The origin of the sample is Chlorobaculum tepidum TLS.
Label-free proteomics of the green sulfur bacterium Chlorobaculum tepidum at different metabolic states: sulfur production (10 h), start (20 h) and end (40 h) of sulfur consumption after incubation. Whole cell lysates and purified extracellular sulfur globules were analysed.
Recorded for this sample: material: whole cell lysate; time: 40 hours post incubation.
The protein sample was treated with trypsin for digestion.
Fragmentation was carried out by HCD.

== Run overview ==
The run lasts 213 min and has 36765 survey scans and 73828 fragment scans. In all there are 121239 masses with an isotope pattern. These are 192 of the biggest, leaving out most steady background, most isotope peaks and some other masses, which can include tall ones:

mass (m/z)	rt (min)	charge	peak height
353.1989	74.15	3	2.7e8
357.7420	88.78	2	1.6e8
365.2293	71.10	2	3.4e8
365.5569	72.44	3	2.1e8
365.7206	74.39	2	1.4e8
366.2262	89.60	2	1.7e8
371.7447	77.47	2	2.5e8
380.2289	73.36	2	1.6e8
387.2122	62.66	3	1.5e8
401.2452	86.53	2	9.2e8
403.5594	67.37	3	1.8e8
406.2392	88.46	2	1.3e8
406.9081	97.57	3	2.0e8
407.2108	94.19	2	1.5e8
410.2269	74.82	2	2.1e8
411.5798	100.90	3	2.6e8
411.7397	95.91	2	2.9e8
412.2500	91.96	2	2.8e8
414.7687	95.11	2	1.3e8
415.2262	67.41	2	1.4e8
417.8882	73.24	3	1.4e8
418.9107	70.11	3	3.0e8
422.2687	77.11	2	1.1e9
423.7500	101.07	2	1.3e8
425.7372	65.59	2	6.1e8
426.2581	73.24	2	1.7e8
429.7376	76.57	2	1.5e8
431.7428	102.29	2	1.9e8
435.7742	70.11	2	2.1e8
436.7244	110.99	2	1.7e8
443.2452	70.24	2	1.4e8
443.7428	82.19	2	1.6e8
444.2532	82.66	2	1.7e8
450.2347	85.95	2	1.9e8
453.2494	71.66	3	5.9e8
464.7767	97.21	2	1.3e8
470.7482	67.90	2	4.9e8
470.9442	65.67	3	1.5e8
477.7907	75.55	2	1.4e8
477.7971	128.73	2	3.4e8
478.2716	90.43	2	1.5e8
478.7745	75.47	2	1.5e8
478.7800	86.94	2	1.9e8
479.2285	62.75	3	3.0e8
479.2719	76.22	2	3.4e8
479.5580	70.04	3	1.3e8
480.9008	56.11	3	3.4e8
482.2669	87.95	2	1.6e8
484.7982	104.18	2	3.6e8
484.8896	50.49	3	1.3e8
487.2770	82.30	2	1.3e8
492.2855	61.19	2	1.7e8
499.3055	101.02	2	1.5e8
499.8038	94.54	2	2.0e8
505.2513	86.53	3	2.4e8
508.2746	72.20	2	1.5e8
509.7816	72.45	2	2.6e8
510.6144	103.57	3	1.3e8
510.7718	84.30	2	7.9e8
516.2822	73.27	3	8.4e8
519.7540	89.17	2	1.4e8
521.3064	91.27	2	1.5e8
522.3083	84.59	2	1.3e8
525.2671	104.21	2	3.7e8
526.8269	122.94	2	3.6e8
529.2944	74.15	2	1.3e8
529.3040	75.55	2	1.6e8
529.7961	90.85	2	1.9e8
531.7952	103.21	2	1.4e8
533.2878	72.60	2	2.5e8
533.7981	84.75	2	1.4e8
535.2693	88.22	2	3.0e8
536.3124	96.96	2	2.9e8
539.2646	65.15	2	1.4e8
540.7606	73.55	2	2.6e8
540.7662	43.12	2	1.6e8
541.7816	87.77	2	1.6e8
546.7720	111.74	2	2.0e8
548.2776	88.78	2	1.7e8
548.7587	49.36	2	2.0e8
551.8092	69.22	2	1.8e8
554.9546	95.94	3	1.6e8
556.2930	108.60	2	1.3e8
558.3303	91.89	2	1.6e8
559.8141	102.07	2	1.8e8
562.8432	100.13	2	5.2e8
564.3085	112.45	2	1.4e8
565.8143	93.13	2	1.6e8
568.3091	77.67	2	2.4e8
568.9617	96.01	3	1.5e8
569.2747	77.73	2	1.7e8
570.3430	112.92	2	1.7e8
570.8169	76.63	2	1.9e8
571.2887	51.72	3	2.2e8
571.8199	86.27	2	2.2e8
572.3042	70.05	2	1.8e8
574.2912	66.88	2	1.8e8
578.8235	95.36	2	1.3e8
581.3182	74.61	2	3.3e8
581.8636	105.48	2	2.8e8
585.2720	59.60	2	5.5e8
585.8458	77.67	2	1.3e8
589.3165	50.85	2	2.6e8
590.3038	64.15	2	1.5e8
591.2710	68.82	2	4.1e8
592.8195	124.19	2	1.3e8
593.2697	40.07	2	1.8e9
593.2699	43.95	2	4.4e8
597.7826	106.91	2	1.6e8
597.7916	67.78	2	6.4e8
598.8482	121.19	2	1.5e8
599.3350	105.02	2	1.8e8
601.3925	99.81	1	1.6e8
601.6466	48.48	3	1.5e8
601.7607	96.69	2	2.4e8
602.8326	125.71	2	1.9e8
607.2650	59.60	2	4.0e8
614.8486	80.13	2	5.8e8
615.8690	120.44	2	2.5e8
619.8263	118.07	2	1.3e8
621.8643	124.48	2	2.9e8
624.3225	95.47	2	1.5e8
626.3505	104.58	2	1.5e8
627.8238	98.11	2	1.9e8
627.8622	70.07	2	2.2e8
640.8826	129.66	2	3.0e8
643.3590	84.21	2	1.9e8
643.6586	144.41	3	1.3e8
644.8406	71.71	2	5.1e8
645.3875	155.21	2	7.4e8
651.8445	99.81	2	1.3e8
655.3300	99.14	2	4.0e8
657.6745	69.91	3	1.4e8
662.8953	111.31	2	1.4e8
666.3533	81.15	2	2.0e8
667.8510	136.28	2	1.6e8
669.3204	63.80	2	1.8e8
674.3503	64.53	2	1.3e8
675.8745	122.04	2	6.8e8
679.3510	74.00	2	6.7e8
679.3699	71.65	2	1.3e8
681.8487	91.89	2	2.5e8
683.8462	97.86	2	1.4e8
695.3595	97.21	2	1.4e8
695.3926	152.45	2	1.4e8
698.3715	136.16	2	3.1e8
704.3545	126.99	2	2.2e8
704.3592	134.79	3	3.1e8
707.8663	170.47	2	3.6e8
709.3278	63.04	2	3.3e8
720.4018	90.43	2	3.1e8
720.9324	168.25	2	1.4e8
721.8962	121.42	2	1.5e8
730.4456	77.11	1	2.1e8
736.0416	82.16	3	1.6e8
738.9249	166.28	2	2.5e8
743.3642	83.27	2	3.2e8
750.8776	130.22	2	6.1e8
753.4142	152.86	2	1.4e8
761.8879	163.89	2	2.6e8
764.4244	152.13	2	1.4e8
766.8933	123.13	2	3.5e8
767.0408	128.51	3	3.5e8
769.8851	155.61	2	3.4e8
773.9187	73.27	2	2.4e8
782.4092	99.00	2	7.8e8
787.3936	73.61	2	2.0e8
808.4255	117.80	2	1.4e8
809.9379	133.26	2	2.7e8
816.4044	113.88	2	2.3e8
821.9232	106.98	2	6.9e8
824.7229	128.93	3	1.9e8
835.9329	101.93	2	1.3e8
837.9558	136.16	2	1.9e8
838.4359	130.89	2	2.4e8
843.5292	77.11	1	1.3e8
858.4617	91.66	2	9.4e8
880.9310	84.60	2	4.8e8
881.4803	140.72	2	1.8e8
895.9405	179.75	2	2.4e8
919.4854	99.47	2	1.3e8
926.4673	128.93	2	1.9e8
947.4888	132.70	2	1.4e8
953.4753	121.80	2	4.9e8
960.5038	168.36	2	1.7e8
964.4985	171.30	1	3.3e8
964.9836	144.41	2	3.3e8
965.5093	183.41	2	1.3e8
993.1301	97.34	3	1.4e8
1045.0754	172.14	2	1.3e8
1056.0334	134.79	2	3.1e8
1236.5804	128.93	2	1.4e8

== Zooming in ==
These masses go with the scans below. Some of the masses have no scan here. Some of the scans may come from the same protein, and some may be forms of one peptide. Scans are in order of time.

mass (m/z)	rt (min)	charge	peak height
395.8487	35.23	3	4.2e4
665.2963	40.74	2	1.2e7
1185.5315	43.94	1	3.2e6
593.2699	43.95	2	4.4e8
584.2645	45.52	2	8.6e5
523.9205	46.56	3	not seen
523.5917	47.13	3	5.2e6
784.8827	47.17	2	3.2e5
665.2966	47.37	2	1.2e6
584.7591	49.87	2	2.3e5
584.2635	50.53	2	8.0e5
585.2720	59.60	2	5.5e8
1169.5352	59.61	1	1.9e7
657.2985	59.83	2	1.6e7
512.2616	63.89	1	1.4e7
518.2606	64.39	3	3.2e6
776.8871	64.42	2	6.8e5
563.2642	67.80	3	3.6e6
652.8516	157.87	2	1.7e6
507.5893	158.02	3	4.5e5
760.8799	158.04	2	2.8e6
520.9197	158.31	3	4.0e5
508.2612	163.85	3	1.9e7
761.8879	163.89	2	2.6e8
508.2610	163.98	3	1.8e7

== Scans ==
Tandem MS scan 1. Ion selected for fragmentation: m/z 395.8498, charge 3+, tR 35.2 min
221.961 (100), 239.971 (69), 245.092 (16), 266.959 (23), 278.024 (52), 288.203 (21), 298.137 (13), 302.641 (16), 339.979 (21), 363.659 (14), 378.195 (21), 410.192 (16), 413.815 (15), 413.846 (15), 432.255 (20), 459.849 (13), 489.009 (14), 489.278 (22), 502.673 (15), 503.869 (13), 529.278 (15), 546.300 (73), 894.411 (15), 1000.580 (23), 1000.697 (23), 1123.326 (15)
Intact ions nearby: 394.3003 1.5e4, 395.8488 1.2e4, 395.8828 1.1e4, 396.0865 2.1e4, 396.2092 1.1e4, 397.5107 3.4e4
Matches:
- NAYGSM[Oxidation]GGGSLR	good, 90%
Source protein: Bacteriochlorophyll c-binding protein (csmA, P0A314)
Ion assignments:
- y2, 288.203
- y9-H2O(2+), 410.192
- y4, 432.255
- y5, 489.278
- y6-NH3, 529.278
- y6, 546.300

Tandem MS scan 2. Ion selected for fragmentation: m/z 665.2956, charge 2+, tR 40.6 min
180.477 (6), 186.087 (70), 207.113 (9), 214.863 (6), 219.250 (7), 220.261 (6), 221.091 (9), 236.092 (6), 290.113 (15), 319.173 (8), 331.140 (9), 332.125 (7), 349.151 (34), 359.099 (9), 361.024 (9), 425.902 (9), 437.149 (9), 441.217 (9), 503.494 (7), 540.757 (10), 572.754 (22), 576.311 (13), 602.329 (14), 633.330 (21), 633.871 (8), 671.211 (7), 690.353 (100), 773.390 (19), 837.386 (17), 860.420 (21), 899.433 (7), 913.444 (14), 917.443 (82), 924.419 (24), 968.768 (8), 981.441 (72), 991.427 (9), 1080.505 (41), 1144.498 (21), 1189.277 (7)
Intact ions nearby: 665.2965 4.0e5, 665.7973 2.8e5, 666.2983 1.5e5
Against scan 1, the neutral mass is about 144.05 Da heavier. Moved by the same mass: scan 1's y4 to 576.311 (y6 here), y5 to 633.330 (y7 here), y6 to 690.353 (y8 here).
Matches:
- NAYGSM[Oxidation]GGGSLRGS	firm, 99%
Source protein: Bacteriochlorophyll c-binding protein (csmA, P0A314)
Ion assignments:
- b2, 186.087
- internal-YG, 221.091
- y3, 319.173
- b3-H2O, 331.140
- b3-NH3, 332.125
- b3, 349.151
- y12-CH4SO(2+), 540.757
- y12(2+), 572.754
- y6, 576.311
- y7, 633.330
- y8, 690.353
- y9-CH4SO, 773.390
- y9, 837.386
- y10-CH4SO, 860.420
- y11-CH4SO, 917.443
- y10, 924.419
- y11, 981.441
- y12-CH4SO, 1080.505
- y12, 1144.498

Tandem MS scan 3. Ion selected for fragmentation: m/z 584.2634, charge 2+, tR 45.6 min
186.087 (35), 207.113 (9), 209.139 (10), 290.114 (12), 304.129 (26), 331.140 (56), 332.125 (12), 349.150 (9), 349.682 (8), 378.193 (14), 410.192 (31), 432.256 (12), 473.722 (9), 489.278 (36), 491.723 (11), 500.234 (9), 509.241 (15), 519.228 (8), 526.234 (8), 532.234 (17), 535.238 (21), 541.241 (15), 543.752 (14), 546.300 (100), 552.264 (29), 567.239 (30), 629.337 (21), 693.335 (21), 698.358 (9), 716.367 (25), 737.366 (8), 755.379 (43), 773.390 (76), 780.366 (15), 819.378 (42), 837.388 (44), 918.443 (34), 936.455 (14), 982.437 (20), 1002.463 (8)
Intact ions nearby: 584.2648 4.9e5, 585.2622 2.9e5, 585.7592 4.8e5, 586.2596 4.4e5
Matches:
- NAYGS[Dehydrated]M[Oxidation]GGGSLR	speculative, 35%
Source protein: Bacteriochlorophyll c-binding protein (csmA, P0A314), if the peptide is right
Ion assignments:
- b2, 186.087
- internal-YGS[Dehydrated], 290.114
- b3-H2O, 331.140
- b3-NH3, 332.125
- b3, 349.150
- y9-CH4SO(2+), 378.193
- y9(2+), 410.192
- y4, 432.256
- y5, 489.278
- y10(2+), 491.723
- y6, 546.300
- precursor-CH4SO(2+), 552.264
- y7-CH4SO, 629.337
- y7, 693.335
- y8-CH4SO, 698.358
- y9-CH4SO, 755.379
- y9, 819.378
- y10-CH4SO, 918.443
- y10, 982.437

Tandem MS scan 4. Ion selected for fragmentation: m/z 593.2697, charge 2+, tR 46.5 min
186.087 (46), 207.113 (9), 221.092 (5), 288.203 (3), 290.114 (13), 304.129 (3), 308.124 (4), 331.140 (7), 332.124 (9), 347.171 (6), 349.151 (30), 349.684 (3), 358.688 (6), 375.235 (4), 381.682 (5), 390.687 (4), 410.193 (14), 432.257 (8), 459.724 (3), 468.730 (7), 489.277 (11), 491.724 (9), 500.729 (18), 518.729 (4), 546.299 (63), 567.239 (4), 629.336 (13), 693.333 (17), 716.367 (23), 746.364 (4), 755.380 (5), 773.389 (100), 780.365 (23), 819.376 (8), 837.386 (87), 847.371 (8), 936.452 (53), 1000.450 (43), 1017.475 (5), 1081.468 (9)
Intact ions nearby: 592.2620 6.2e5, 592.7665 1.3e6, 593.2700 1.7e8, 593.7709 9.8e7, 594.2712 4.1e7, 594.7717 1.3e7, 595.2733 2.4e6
Same neutral mass as scan 1, in a different charge state, but 11 min later. The peaks in common include that scan's y2, y4, y5 and y6.
Matches:
- NAYGSM[Oxidation]GGGSLR	firm, 99%
Source protein: Bacteriochlorophyll c-binding protein (csmA, P0A314)
Ion assignments:
- b2, 186.087
- internal-YG, 221.092
- y2, 288.203
- internal-YGS-H2O, 290.114
- internal-YGS, 308.124
- b3-H2O, 331.140
- b3-NH3, 332.124
- y7(2+), 347.171
- b3, 349.151
- y8-CH4SO(2+), 358.688
- y3, 375.235
- y8-H2O(2+), 381.682
- y8(2+), 390.687
- y9-H2O(2+), 410.193
- y4, 432.257
- y10-CH4SO(2+), 468.730
- y5, 489.277
- y10-H2O(2+), 491.724
- y10(2+), 500.729
- y6, 546.299
- y7-CH4SO, 629.336
- y7, 693.333
- y8-CH4SO, 716.367
- y9-CH4SO, 773.389
- y8, 780.365
- y9-H2O, 819.376
- y9, 837.386
- y10-CH4SO, 936.452
- y10, 1000.450

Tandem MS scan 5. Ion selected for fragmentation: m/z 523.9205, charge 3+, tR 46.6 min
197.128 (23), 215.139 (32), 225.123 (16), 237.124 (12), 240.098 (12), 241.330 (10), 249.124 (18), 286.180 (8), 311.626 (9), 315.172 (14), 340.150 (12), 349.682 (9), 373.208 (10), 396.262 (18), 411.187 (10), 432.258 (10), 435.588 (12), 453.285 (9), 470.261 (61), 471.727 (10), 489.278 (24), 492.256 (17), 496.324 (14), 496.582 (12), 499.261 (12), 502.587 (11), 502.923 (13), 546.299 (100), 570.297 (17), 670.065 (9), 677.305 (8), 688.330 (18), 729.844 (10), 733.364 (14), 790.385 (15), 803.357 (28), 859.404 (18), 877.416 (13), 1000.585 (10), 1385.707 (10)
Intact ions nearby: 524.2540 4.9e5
Against scan 1, the neutral mass is about 384.21 Da heavier. The peaks in common include scan 1's y4, y5 and y6.
Matches:
- INRN[Deamidated]AYGSM[Oxidation]GGGSLR	tentative, 60%
- IN[Deamidated]RNAYGSM[Oxidation]GGGSLR	speculative, 35%
The fragments leave the site open.
Source protein: Bacteriochlorophyll c-binding protein (csmA, P0A314)
Ion assignments, assuming the first:
- y4, 432.258
- y5, 489.278
- b4, 499.261
- precursor-CH4SO(3+), 502.587
- precursor-CH4SO(3+)+i, 502.923
- y6, 546.299
- b5, 570.297
- b6, 733.364
- b7, 790.385
- b8-H2O, 859.404
- b8, 877.416

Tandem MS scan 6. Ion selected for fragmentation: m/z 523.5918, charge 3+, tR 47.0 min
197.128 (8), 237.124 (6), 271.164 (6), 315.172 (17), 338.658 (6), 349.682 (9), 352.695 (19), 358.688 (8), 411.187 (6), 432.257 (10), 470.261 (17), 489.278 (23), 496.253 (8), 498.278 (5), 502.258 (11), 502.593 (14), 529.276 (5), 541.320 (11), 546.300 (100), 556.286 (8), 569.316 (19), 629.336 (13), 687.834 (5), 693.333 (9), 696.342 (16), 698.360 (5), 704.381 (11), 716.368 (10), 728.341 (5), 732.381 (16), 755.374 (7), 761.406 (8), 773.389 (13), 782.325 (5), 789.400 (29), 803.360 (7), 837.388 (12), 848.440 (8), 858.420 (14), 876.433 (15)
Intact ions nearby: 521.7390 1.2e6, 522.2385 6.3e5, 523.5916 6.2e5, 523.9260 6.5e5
Against scan 1, the neutral mass is about 383.23 Da heavier. The peaks in common include scan 1's y4, y5 and y6.
Matches:
- INRNAYGSM[Oxidation]GGGSLR	firm, 99%
Source protein: Bacteriochlorophyll c-binding protein (csmA, P0A314)
Ion assignments:
- y7-NH3(2+), 338.658
- y4, 432.257
- y5, 489.278
- b4, 498.278
- precursor-CH4SO(3+), 502.258
- precursor-CH4SO(3+)+i, 502.593
- y6-NH3, 529.276
- a5, 541.320
- y6, 546.300
- b5, 569.316
- y7-CH4SO, 629.336
- y7, 693.333
- y14-CH4SO(2+), 696.342
- a6, 704.381
- y8-CH4SO, 716.368
- y14(2+), 728.341
- b6, 732.381
- a7, 761.406
- y9-CH4SO, 773.389
- b7, 789.400
- y9, 837.388
- a8, 848.440
- b8-H2O, 858.420
- b8, 876.433

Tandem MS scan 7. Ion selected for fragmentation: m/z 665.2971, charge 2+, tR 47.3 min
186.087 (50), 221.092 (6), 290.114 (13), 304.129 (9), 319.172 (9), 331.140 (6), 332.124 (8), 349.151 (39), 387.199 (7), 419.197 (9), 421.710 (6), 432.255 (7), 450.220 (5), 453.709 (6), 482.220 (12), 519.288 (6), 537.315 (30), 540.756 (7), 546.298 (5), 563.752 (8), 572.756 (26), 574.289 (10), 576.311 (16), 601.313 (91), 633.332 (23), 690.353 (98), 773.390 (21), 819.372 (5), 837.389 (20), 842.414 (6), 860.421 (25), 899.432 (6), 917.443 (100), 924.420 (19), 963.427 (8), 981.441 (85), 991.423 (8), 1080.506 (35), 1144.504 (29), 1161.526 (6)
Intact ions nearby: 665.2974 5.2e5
Same precursor as scan 2, but 7 min later. The peaks in common include scan 2's y6, y7, y8, y9, y10, y11, y12 and y12(2+).
Matches:
- NAYGSM[Oxidation]GGGSLRGS	firm, 99%
Source protein: Bacteriochlorophyll c-binding protein (csmA, P0A314)
Ion assignments:
- b2, 186.087
- internal-YG, 221.092
- y3, 319.172
- b3-H2O, 331.140
- b3-NH3, 332.124
- b3, 349.151
- y9-CH4SO(2+), 387.199
- y9(2+), 419.197
- y4, 432.255
- y10-H2O(2+), 453.709
- y11-H2O(2+), 482.220
- y5, 519.288
- y12-CH4SO(2+), 540.756
- y12-H2O(2+), 563.752
- y12(2+), 572.756
- y6, 576.311
- y7, 633.332
- y8, 690.353
- y9-CH4SO, 773.390
- y9-H2O, 819.372
- y9, 837.389
- y10-CH4SO, 860.421
- y11-CH4SO, 917.443
- y10, 924.420
- y11-H2O, 963.427
- y11, 981.441
- y12-CH4SO, 1080.506
- y12, 1144.504

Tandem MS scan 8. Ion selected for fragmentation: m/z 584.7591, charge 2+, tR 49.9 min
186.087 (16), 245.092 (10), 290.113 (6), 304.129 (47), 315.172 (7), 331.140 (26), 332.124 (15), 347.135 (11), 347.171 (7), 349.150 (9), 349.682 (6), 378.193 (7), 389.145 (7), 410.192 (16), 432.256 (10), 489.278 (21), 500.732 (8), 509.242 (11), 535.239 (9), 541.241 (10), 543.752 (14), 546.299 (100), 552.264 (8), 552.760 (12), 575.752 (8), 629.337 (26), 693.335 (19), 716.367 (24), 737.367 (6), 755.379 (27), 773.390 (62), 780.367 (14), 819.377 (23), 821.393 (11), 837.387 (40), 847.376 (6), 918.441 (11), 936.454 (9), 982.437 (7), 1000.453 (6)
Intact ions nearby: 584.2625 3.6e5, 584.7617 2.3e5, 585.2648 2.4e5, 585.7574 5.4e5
Matches:
- N[Ammonia-loss]AYGSM[Oxidation]GGGSLR	tentative, 40%
Source protein: Bacteriochlorophyll c-binding protein (csmA, P0A314), if the peptide is right
Ion assignments:
- a3, 304.129
- y7-CH4SO(2+), 315.172
- b3, 332.124
- y7(2+), 347.171
- b4, 389.145
- y9-H2O(2+), 410.192
- y4, 432.256
- y5, 489.278
- y10(2+), 500.732
- y6, 546.299
- precursor-CH4SO(2+), 552.760
- precursor-H2O(2+), 575.752
- y7-CH4SO, 629.337
- y7, 693.335
- y8-CH4SO, 716.367
- y9-CH4SO, 773.390
- y8, 780.367
- y9-H2O, 819.377
- y9, 837.387
- y10-CH4SO, 936.454
- y10-H2O, 982.437
- y10, 1000.453

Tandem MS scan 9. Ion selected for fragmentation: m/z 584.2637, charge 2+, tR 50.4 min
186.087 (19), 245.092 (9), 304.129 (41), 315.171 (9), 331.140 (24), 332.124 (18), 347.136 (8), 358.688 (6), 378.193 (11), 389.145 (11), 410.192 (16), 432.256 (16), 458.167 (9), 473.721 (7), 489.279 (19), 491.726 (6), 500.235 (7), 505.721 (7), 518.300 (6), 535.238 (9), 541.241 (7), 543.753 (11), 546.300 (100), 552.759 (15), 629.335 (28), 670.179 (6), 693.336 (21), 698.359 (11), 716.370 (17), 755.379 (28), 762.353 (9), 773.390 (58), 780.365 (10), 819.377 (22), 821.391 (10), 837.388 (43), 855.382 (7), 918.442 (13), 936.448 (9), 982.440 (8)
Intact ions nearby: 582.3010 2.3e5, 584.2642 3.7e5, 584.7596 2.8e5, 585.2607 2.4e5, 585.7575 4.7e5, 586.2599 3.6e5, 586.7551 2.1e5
Matches: no peptide assigned

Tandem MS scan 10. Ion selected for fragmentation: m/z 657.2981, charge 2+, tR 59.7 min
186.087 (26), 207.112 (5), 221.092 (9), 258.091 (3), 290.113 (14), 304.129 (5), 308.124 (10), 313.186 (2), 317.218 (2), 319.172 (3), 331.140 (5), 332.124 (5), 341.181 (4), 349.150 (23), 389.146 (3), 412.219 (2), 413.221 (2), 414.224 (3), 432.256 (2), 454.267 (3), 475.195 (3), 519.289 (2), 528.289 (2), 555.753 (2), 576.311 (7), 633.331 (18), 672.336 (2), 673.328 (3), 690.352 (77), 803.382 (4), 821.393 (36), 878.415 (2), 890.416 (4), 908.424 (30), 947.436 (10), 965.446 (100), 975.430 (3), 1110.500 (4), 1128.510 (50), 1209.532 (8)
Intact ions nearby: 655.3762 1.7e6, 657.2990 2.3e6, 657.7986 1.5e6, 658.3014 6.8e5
Compared with scan 2, this peptide measures about 16.00 Da lighter. The peaks in common include scan 2's b2, b3, y3, y6, y7 and y8. Shifted by that mass: scan 2's y9 to 821.393, y10 to 908.424, y11 to 965.446, y12 to 1128.510.
Matches:
- NAYGSMGGGSLRGS	firm, 99%
Source protein: Bacteriochlorophyll c-binding protein (csmA, P0A314)
Ion assignments:
- b2, 186.087
- internal-YG, 221.092
- internal-YGS-H2O, 290.113
- internal-YGS, 308.124
- y3, 319.172
- b3-H2O, 331.140
- b3-NH3, 332.124
- b3, 349.150
- b4-NH3, 389.146
- y4, 432.256
- b5-H2O, 475.195
- y5, 519.289
- y12-H2O(2+), 555.753
- y6, 576.311
- y7, 633.331
- y8-H2O, 672.336
- y8-NH3, 673.328
- y8, 690.352
- y9-H2O, 803.382
- y9, 821.393
- y10-H2O, 890.416
- y10, 908.424
- y11-H2O, 947.436
- y11, 965.446
- y12-H2O, 1110.500
- y12, 1128.510

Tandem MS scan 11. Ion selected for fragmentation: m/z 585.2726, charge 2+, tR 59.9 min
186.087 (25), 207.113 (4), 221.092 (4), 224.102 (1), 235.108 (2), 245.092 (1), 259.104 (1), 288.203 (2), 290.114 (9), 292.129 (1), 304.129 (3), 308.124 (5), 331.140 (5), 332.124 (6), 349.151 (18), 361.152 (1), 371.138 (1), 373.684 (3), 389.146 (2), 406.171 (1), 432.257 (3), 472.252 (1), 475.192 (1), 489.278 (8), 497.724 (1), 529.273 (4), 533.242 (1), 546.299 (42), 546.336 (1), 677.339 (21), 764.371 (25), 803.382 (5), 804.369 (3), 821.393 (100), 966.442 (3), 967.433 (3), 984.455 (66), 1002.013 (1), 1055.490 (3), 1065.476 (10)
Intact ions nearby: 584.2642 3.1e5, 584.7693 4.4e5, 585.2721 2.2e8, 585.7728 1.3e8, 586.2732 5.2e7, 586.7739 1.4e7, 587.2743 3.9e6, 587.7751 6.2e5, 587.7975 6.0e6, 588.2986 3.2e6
Relative to scan 4, this peptide measures about 15.99 Da lighter. Recurring here: scan 4's b2, b3, y2, y4, y5 and y6. Shifted by that mass: scan 4's y7 to 677.339, y8 to 764.371, y9 to 821.393, y10 to 984.455.
Matches:
- NAYGSMGGGSLR	firm, 99%
Source protein: Bacteriochlorophyll c-binding protein (csmA, P0A314)
Ion assignments:
- b2, 186.087
- internal-AY-CO, 207.113
- internal-YG, 221.092
- internal-AY, 235.108
- internal-GGGS, 259.104
- y2, 288.203
- internal-YGS-H2O, 290.114
- internal-AYG, 292.129
- internal-YGS, 308.124
- b3-H2O, 331.140
- b3-NH3, 332.124
- b3, 349.151
- y8-H2O(2+), 373.684
- b4-NH3, 389.146
- b4, 406.171
- y4, 432.257
- y5-NH3, 472.252
- b5-H2O, 475.192
- y5, 489.278
- y6-NH3, 529.273
- y6, 546.299
- y7, 677.339
- y8, 764.371
- y9-H2O, 803.382
- y9-NH3, 804.369
- y9, 821.393
- y10-H2O, 966.442
- y10-NH3, 967.433
- y10, 984.455
- y11, 1055.490

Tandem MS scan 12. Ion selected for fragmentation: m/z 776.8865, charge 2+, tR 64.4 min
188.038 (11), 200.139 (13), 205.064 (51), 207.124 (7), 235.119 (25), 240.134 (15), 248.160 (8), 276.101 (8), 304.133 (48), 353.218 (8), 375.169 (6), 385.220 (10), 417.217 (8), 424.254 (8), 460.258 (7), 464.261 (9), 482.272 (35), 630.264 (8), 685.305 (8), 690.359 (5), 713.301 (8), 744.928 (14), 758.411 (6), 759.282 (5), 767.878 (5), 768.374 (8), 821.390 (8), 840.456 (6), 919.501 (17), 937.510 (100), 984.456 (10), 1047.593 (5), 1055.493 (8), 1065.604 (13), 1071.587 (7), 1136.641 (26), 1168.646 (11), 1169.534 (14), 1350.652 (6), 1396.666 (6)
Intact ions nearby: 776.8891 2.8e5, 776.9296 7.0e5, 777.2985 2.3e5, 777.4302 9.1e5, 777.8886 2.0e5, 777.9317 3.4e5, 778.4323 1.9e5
Compared with scan 11, this peptide measures about 383.23 Da heavier. Shared peaks include that scan's y9, y10 and y11.
Matches:
- INRNAYGSMGGGSLR	good, 90%
Source protein: Bacteriochlorophyll c-binding protein (csmA, P0A314)
Ion assignments:
- a2, 200.139
- precursor-H2O(2+), 767.878
- precursor-NH3(2+), 768.374
- y9, 821.390
- y10, 984.456
- y11, 1055.493
- y12, 1169.534

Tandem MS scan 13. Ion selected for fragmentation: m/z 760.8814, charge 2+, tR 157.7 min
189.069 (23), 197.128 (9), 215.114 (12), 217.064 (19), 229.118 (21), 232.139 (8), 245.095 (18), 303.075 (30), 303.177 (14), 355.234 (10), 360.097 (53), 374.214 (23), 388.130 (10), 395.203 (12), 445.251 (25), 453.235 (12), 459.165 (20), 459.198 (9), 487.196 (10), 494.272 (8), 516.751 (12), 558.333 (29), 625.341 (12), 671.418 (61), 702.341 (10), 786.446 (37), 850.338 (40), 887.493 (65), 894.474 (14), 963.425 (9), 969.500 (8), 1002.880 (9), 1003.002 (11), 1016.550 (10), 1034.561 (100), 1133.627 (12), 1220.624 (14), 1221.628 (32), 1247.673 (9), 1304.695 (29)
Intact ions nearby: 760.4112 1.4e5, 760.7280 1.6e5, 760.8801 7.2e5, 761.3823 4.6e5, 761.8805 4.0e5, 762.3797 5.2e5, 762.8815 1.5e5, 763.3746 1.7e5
Matches:
- M[Oxidation]S[Dehydrated]GGGVFTDILAAAGR	good, 90%
Source protein: Bacteriochlorophyll c-binding protein (csmA, P0A314)
Ion assignments:
- a2, 189.069
- y2-NH3, 215.114
- b2, 217.064
- internal-DI, 229.118
- y2, 232.139
- y3, 303.177
- y4, 374.214
- b5, 388.130
- y5, 445.251
- a6, 459.198
- b6, 487.196
- y6, 558.333
- y7, 671.418
- y8, 786.446
- b9, 850.338
- y9, 887.493
- b10, 963.425
- y10-H2O, 1016.550
- y10, 1034.561
- y11, 1133.627
- y13, 1247.673
- y14, 1304.695

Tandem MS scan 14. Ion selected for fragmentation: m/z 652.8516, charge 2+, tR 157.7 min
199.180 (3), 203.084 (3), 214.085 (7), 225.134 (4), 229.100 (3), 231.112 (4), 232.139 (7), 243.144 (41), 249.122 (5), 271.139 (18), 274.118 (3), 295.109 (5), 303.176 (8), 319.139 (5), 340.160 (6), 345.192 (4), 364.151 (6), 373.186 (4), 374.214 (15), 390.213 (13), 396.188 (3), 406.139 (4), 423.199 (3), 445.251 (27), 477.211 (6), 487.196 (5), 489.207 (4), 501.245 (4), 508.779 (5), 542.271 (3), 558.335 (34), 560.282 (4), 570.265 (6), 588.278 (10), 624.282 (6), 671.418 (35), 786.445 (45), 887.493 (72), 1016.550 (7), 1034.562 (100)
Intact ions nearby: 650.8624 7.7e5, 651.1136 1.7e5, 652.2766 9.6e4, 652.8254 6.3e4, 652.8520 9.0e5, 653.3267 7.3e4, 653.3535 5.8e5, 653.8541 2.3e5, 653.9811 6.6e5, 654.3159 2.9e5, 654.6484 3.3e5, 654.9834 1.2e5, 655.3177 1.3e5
Relative to scan 13, this peptide measures about 216.06 Da lighter. Recurring here: scan 13's y3, y4, y5, y6, y7, y8, y9 and y10. Moved by the same mass: that scan's b6 to 271.139 (b4 here).
Matches:
- GGGVFTDILAAAGR	firm, 99%
Source protein: Bacteriochlorophyll c-binding protein (csmA, P0A314)
Ion assignments:
- internal-FT-H2O, 231.112
- y2, 232.139
- a4, 243.144
- internal-FT, 249.122
- b4, 271.139
- y3, 303.176
- internal-FTD, 364.151
- y4, 374.214
- y5, 445.251
- b6-H2O, 501.245
- y10-H2O(2+), 508.779
- y6, 558.335
- y7, 671.418
- y8, 786.445
- y9, 887.493
- y10-H2O, 1016.550
- y10, 1034.562

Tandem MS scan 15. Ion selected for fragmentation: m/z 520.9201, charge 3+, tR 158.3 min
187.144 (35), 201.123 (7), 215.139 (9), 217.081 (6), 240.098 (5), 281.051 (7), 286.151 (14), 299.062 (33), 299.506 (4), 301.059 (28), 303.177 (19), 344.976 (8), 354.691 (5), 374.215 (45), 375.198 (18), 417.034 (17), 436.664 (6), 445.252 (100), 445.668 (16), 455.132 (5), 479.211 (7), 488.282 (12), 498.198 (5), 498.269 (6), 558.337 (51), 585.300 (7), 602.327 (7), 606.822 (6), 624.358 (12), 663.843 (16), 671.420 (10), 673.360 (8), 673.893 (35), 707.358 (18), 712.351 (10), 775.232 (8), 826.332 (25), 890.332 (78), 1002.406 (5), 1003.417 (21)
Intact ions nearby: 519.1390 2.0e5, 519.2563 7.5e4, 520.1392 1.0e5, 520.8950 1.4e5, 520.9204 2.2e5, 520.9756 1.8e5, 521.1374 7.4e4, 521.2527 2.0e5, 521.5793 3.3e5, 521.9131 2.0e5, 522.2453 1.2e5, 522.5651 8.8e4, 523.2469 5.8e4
Compared with scan 13, the neutral mass is about 39.99 Da heavier. Shared peaks include that scan's y3, y4, y5, y6 and y7. Shifted by that mass: scan 13's b9 to 890.332, b10 to 1003.417.
Matches:
- M[Oxidation]SGGGVFTDILAAAGR with a sodium ion in place of a proton (+21.982 Da); the site is not settled	good, 90%
Source protein: Bacteriochlorophyll c-binding protein (csmA, P0A314)
Ion assignments:
- y3-NH3, 286.151
- y3, 303.177
- y4, 374.215
- y5, 445.252
- y6, 558.337
- y12(2+), 606.822
- y14(2+), 663.843
- y7, 671.420
- y15(2+), 707.358
- b9-CH4SO, 826.332
- b9, 890.332
- b10, 1003.417

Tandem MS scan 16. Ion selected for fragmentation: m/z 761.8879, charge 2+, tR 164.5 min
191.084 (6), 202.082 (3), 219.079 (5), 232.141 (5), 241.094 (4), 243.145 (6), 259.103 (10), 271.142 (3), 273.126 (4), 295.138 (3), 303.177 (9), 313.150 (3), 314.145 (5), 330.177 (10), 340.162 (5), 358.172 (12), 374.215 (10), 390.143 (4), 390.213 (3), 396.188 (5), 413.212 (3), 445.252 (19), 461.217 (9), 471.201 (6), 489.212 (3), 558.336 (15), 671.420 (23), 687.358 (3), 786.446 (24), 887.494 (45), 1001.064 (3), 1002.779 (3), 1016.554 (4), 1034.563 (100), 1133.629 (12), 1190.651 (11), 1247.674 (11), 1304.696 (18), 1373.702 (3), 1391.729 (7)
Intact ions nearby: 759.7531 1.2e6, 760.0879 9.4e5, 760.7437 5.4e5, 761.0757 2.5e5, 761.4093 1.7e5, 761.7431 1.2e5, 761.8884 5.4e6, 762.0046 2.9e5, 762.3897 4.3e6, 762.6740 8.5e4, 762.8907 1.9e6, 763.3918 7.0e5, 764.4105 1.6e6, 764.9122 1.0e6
Against scan 14, the neutral mass is about 218.07 Da heavier. The peaks in common include scan 14's y3, y4, y5, y6, y7, y8, y9 and y10. Moved by the same mass: scan 14's b4 to 489.212 (b6 here).
Matches:
- MSGGGVFTDILAAAGR	firm, 99%
Source protein: Bacteriochlorophyll c-binding protein (csmA, P0A314)
Ion assignments:
- a2, 191.084
- internal-SGG, 202.082
- b2, 219.079
- y2, 232.141
- internal-SGGG, 259.103
- internal-GGGV, 271.142
- y3, 303.177
- y4, 374.215
- b5, 390.143
- y5, 445.252
- a6, 461.217
- b6-H2O, 471.201
- b6, 489.212
- y6, 558.336
- y7, 671.420
- y15-H2O(2+), 687.358
- y8, 786.446
- y9, 887.494
- y10-H2O, 1016.554
- y10, 1034.563
- y11, 1133.629
- y12, 1190.651
- y13, 1247.674
- y14, 1304.696
- y15, 1391.729

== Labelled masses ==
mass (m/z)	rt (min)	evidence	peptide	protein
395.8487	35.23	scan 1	NAYGSM[Oxidation]GGGSLR	csmA
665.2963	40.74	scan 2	NAYGSM[Oxidation]GGGSLRGS	csmA
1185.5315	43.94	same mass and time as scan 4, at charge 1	NAYGSM[Oxidation]GGGSLR	csmA
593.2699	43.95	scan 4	NAYGSM[Oxidation]GGGSLR	csmA
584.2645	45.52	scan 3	NAYGS[Dehydrated]M[Oxidation]GGGSLR (only a guess)	csmA, if the peptide is right
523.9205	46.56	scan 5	INRN[Deamidated]AYGSM[Oxidation]GGGSLR (site uncertain)	csmA
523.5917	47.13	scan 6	INRNAYGSM[Oxidation]GGGSLR	csmA
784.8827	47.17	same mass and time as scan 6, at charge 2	INRNAYGSM[Oxidation]GGGSLR	csmA
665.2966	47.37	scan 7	NAYGSM[Oxidation]GGGSLRGS	csmA
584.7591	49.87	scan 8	N[Ammonia-loss]AYGSM[Oxidation]GGGSLR (only a guess)	csmA, if the peptide is right
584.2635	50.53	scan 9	unknown	-
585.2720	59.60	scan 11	NAYGSMGGGSLR	csmA
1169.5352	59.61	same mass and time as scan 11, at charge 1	NAYGSMGGGSLR	csmA
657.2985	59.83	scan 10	NAYGSMGGGSLRGS	csmA
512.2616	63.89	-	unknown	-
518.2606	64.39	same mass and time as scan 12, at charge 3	INRNAYGSMGGGSLR	csmA
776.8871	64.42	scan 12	INRNAYGSMGGGSLR	csmA
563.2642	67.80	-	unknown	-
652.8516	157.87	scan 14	GGGVFTDILAAAGR	csmA
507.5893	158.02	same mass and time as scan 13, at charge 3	M[Oxidation]S[Dehydrated]GGGVFTDILAAAGR	csmA
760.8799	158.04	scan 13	M[Oxidation]S[Dehydrated]GGGVFTDILAAAGR	csmA
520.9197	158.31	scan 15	M[Oxidation]SGGGVFTDILAAAGR and a sodium ion in place of a proton (+21.982 Da), position not fixed by the fragments	csmA
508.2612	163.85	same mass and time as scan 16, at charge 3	MSGGGVFTDILAAAGR	csmA
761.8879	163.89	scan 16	MSGGGVFTDILAAAGR	csmA
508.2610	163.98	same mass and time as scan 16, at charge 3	MSGGGVFTDILAAAGR	csmA

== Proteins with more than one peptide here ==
- Scans 1, 2, 4, 5, 6, 7, 10, 11, 12, 13, 14, 15 and 16: 5 peptides of Bacteriochlorophyll c-binding protein (csmA, P0A314). These scans cover residues 1-16 and 43-59 of its 79 residues. Scans 3 and 8 may belong here too.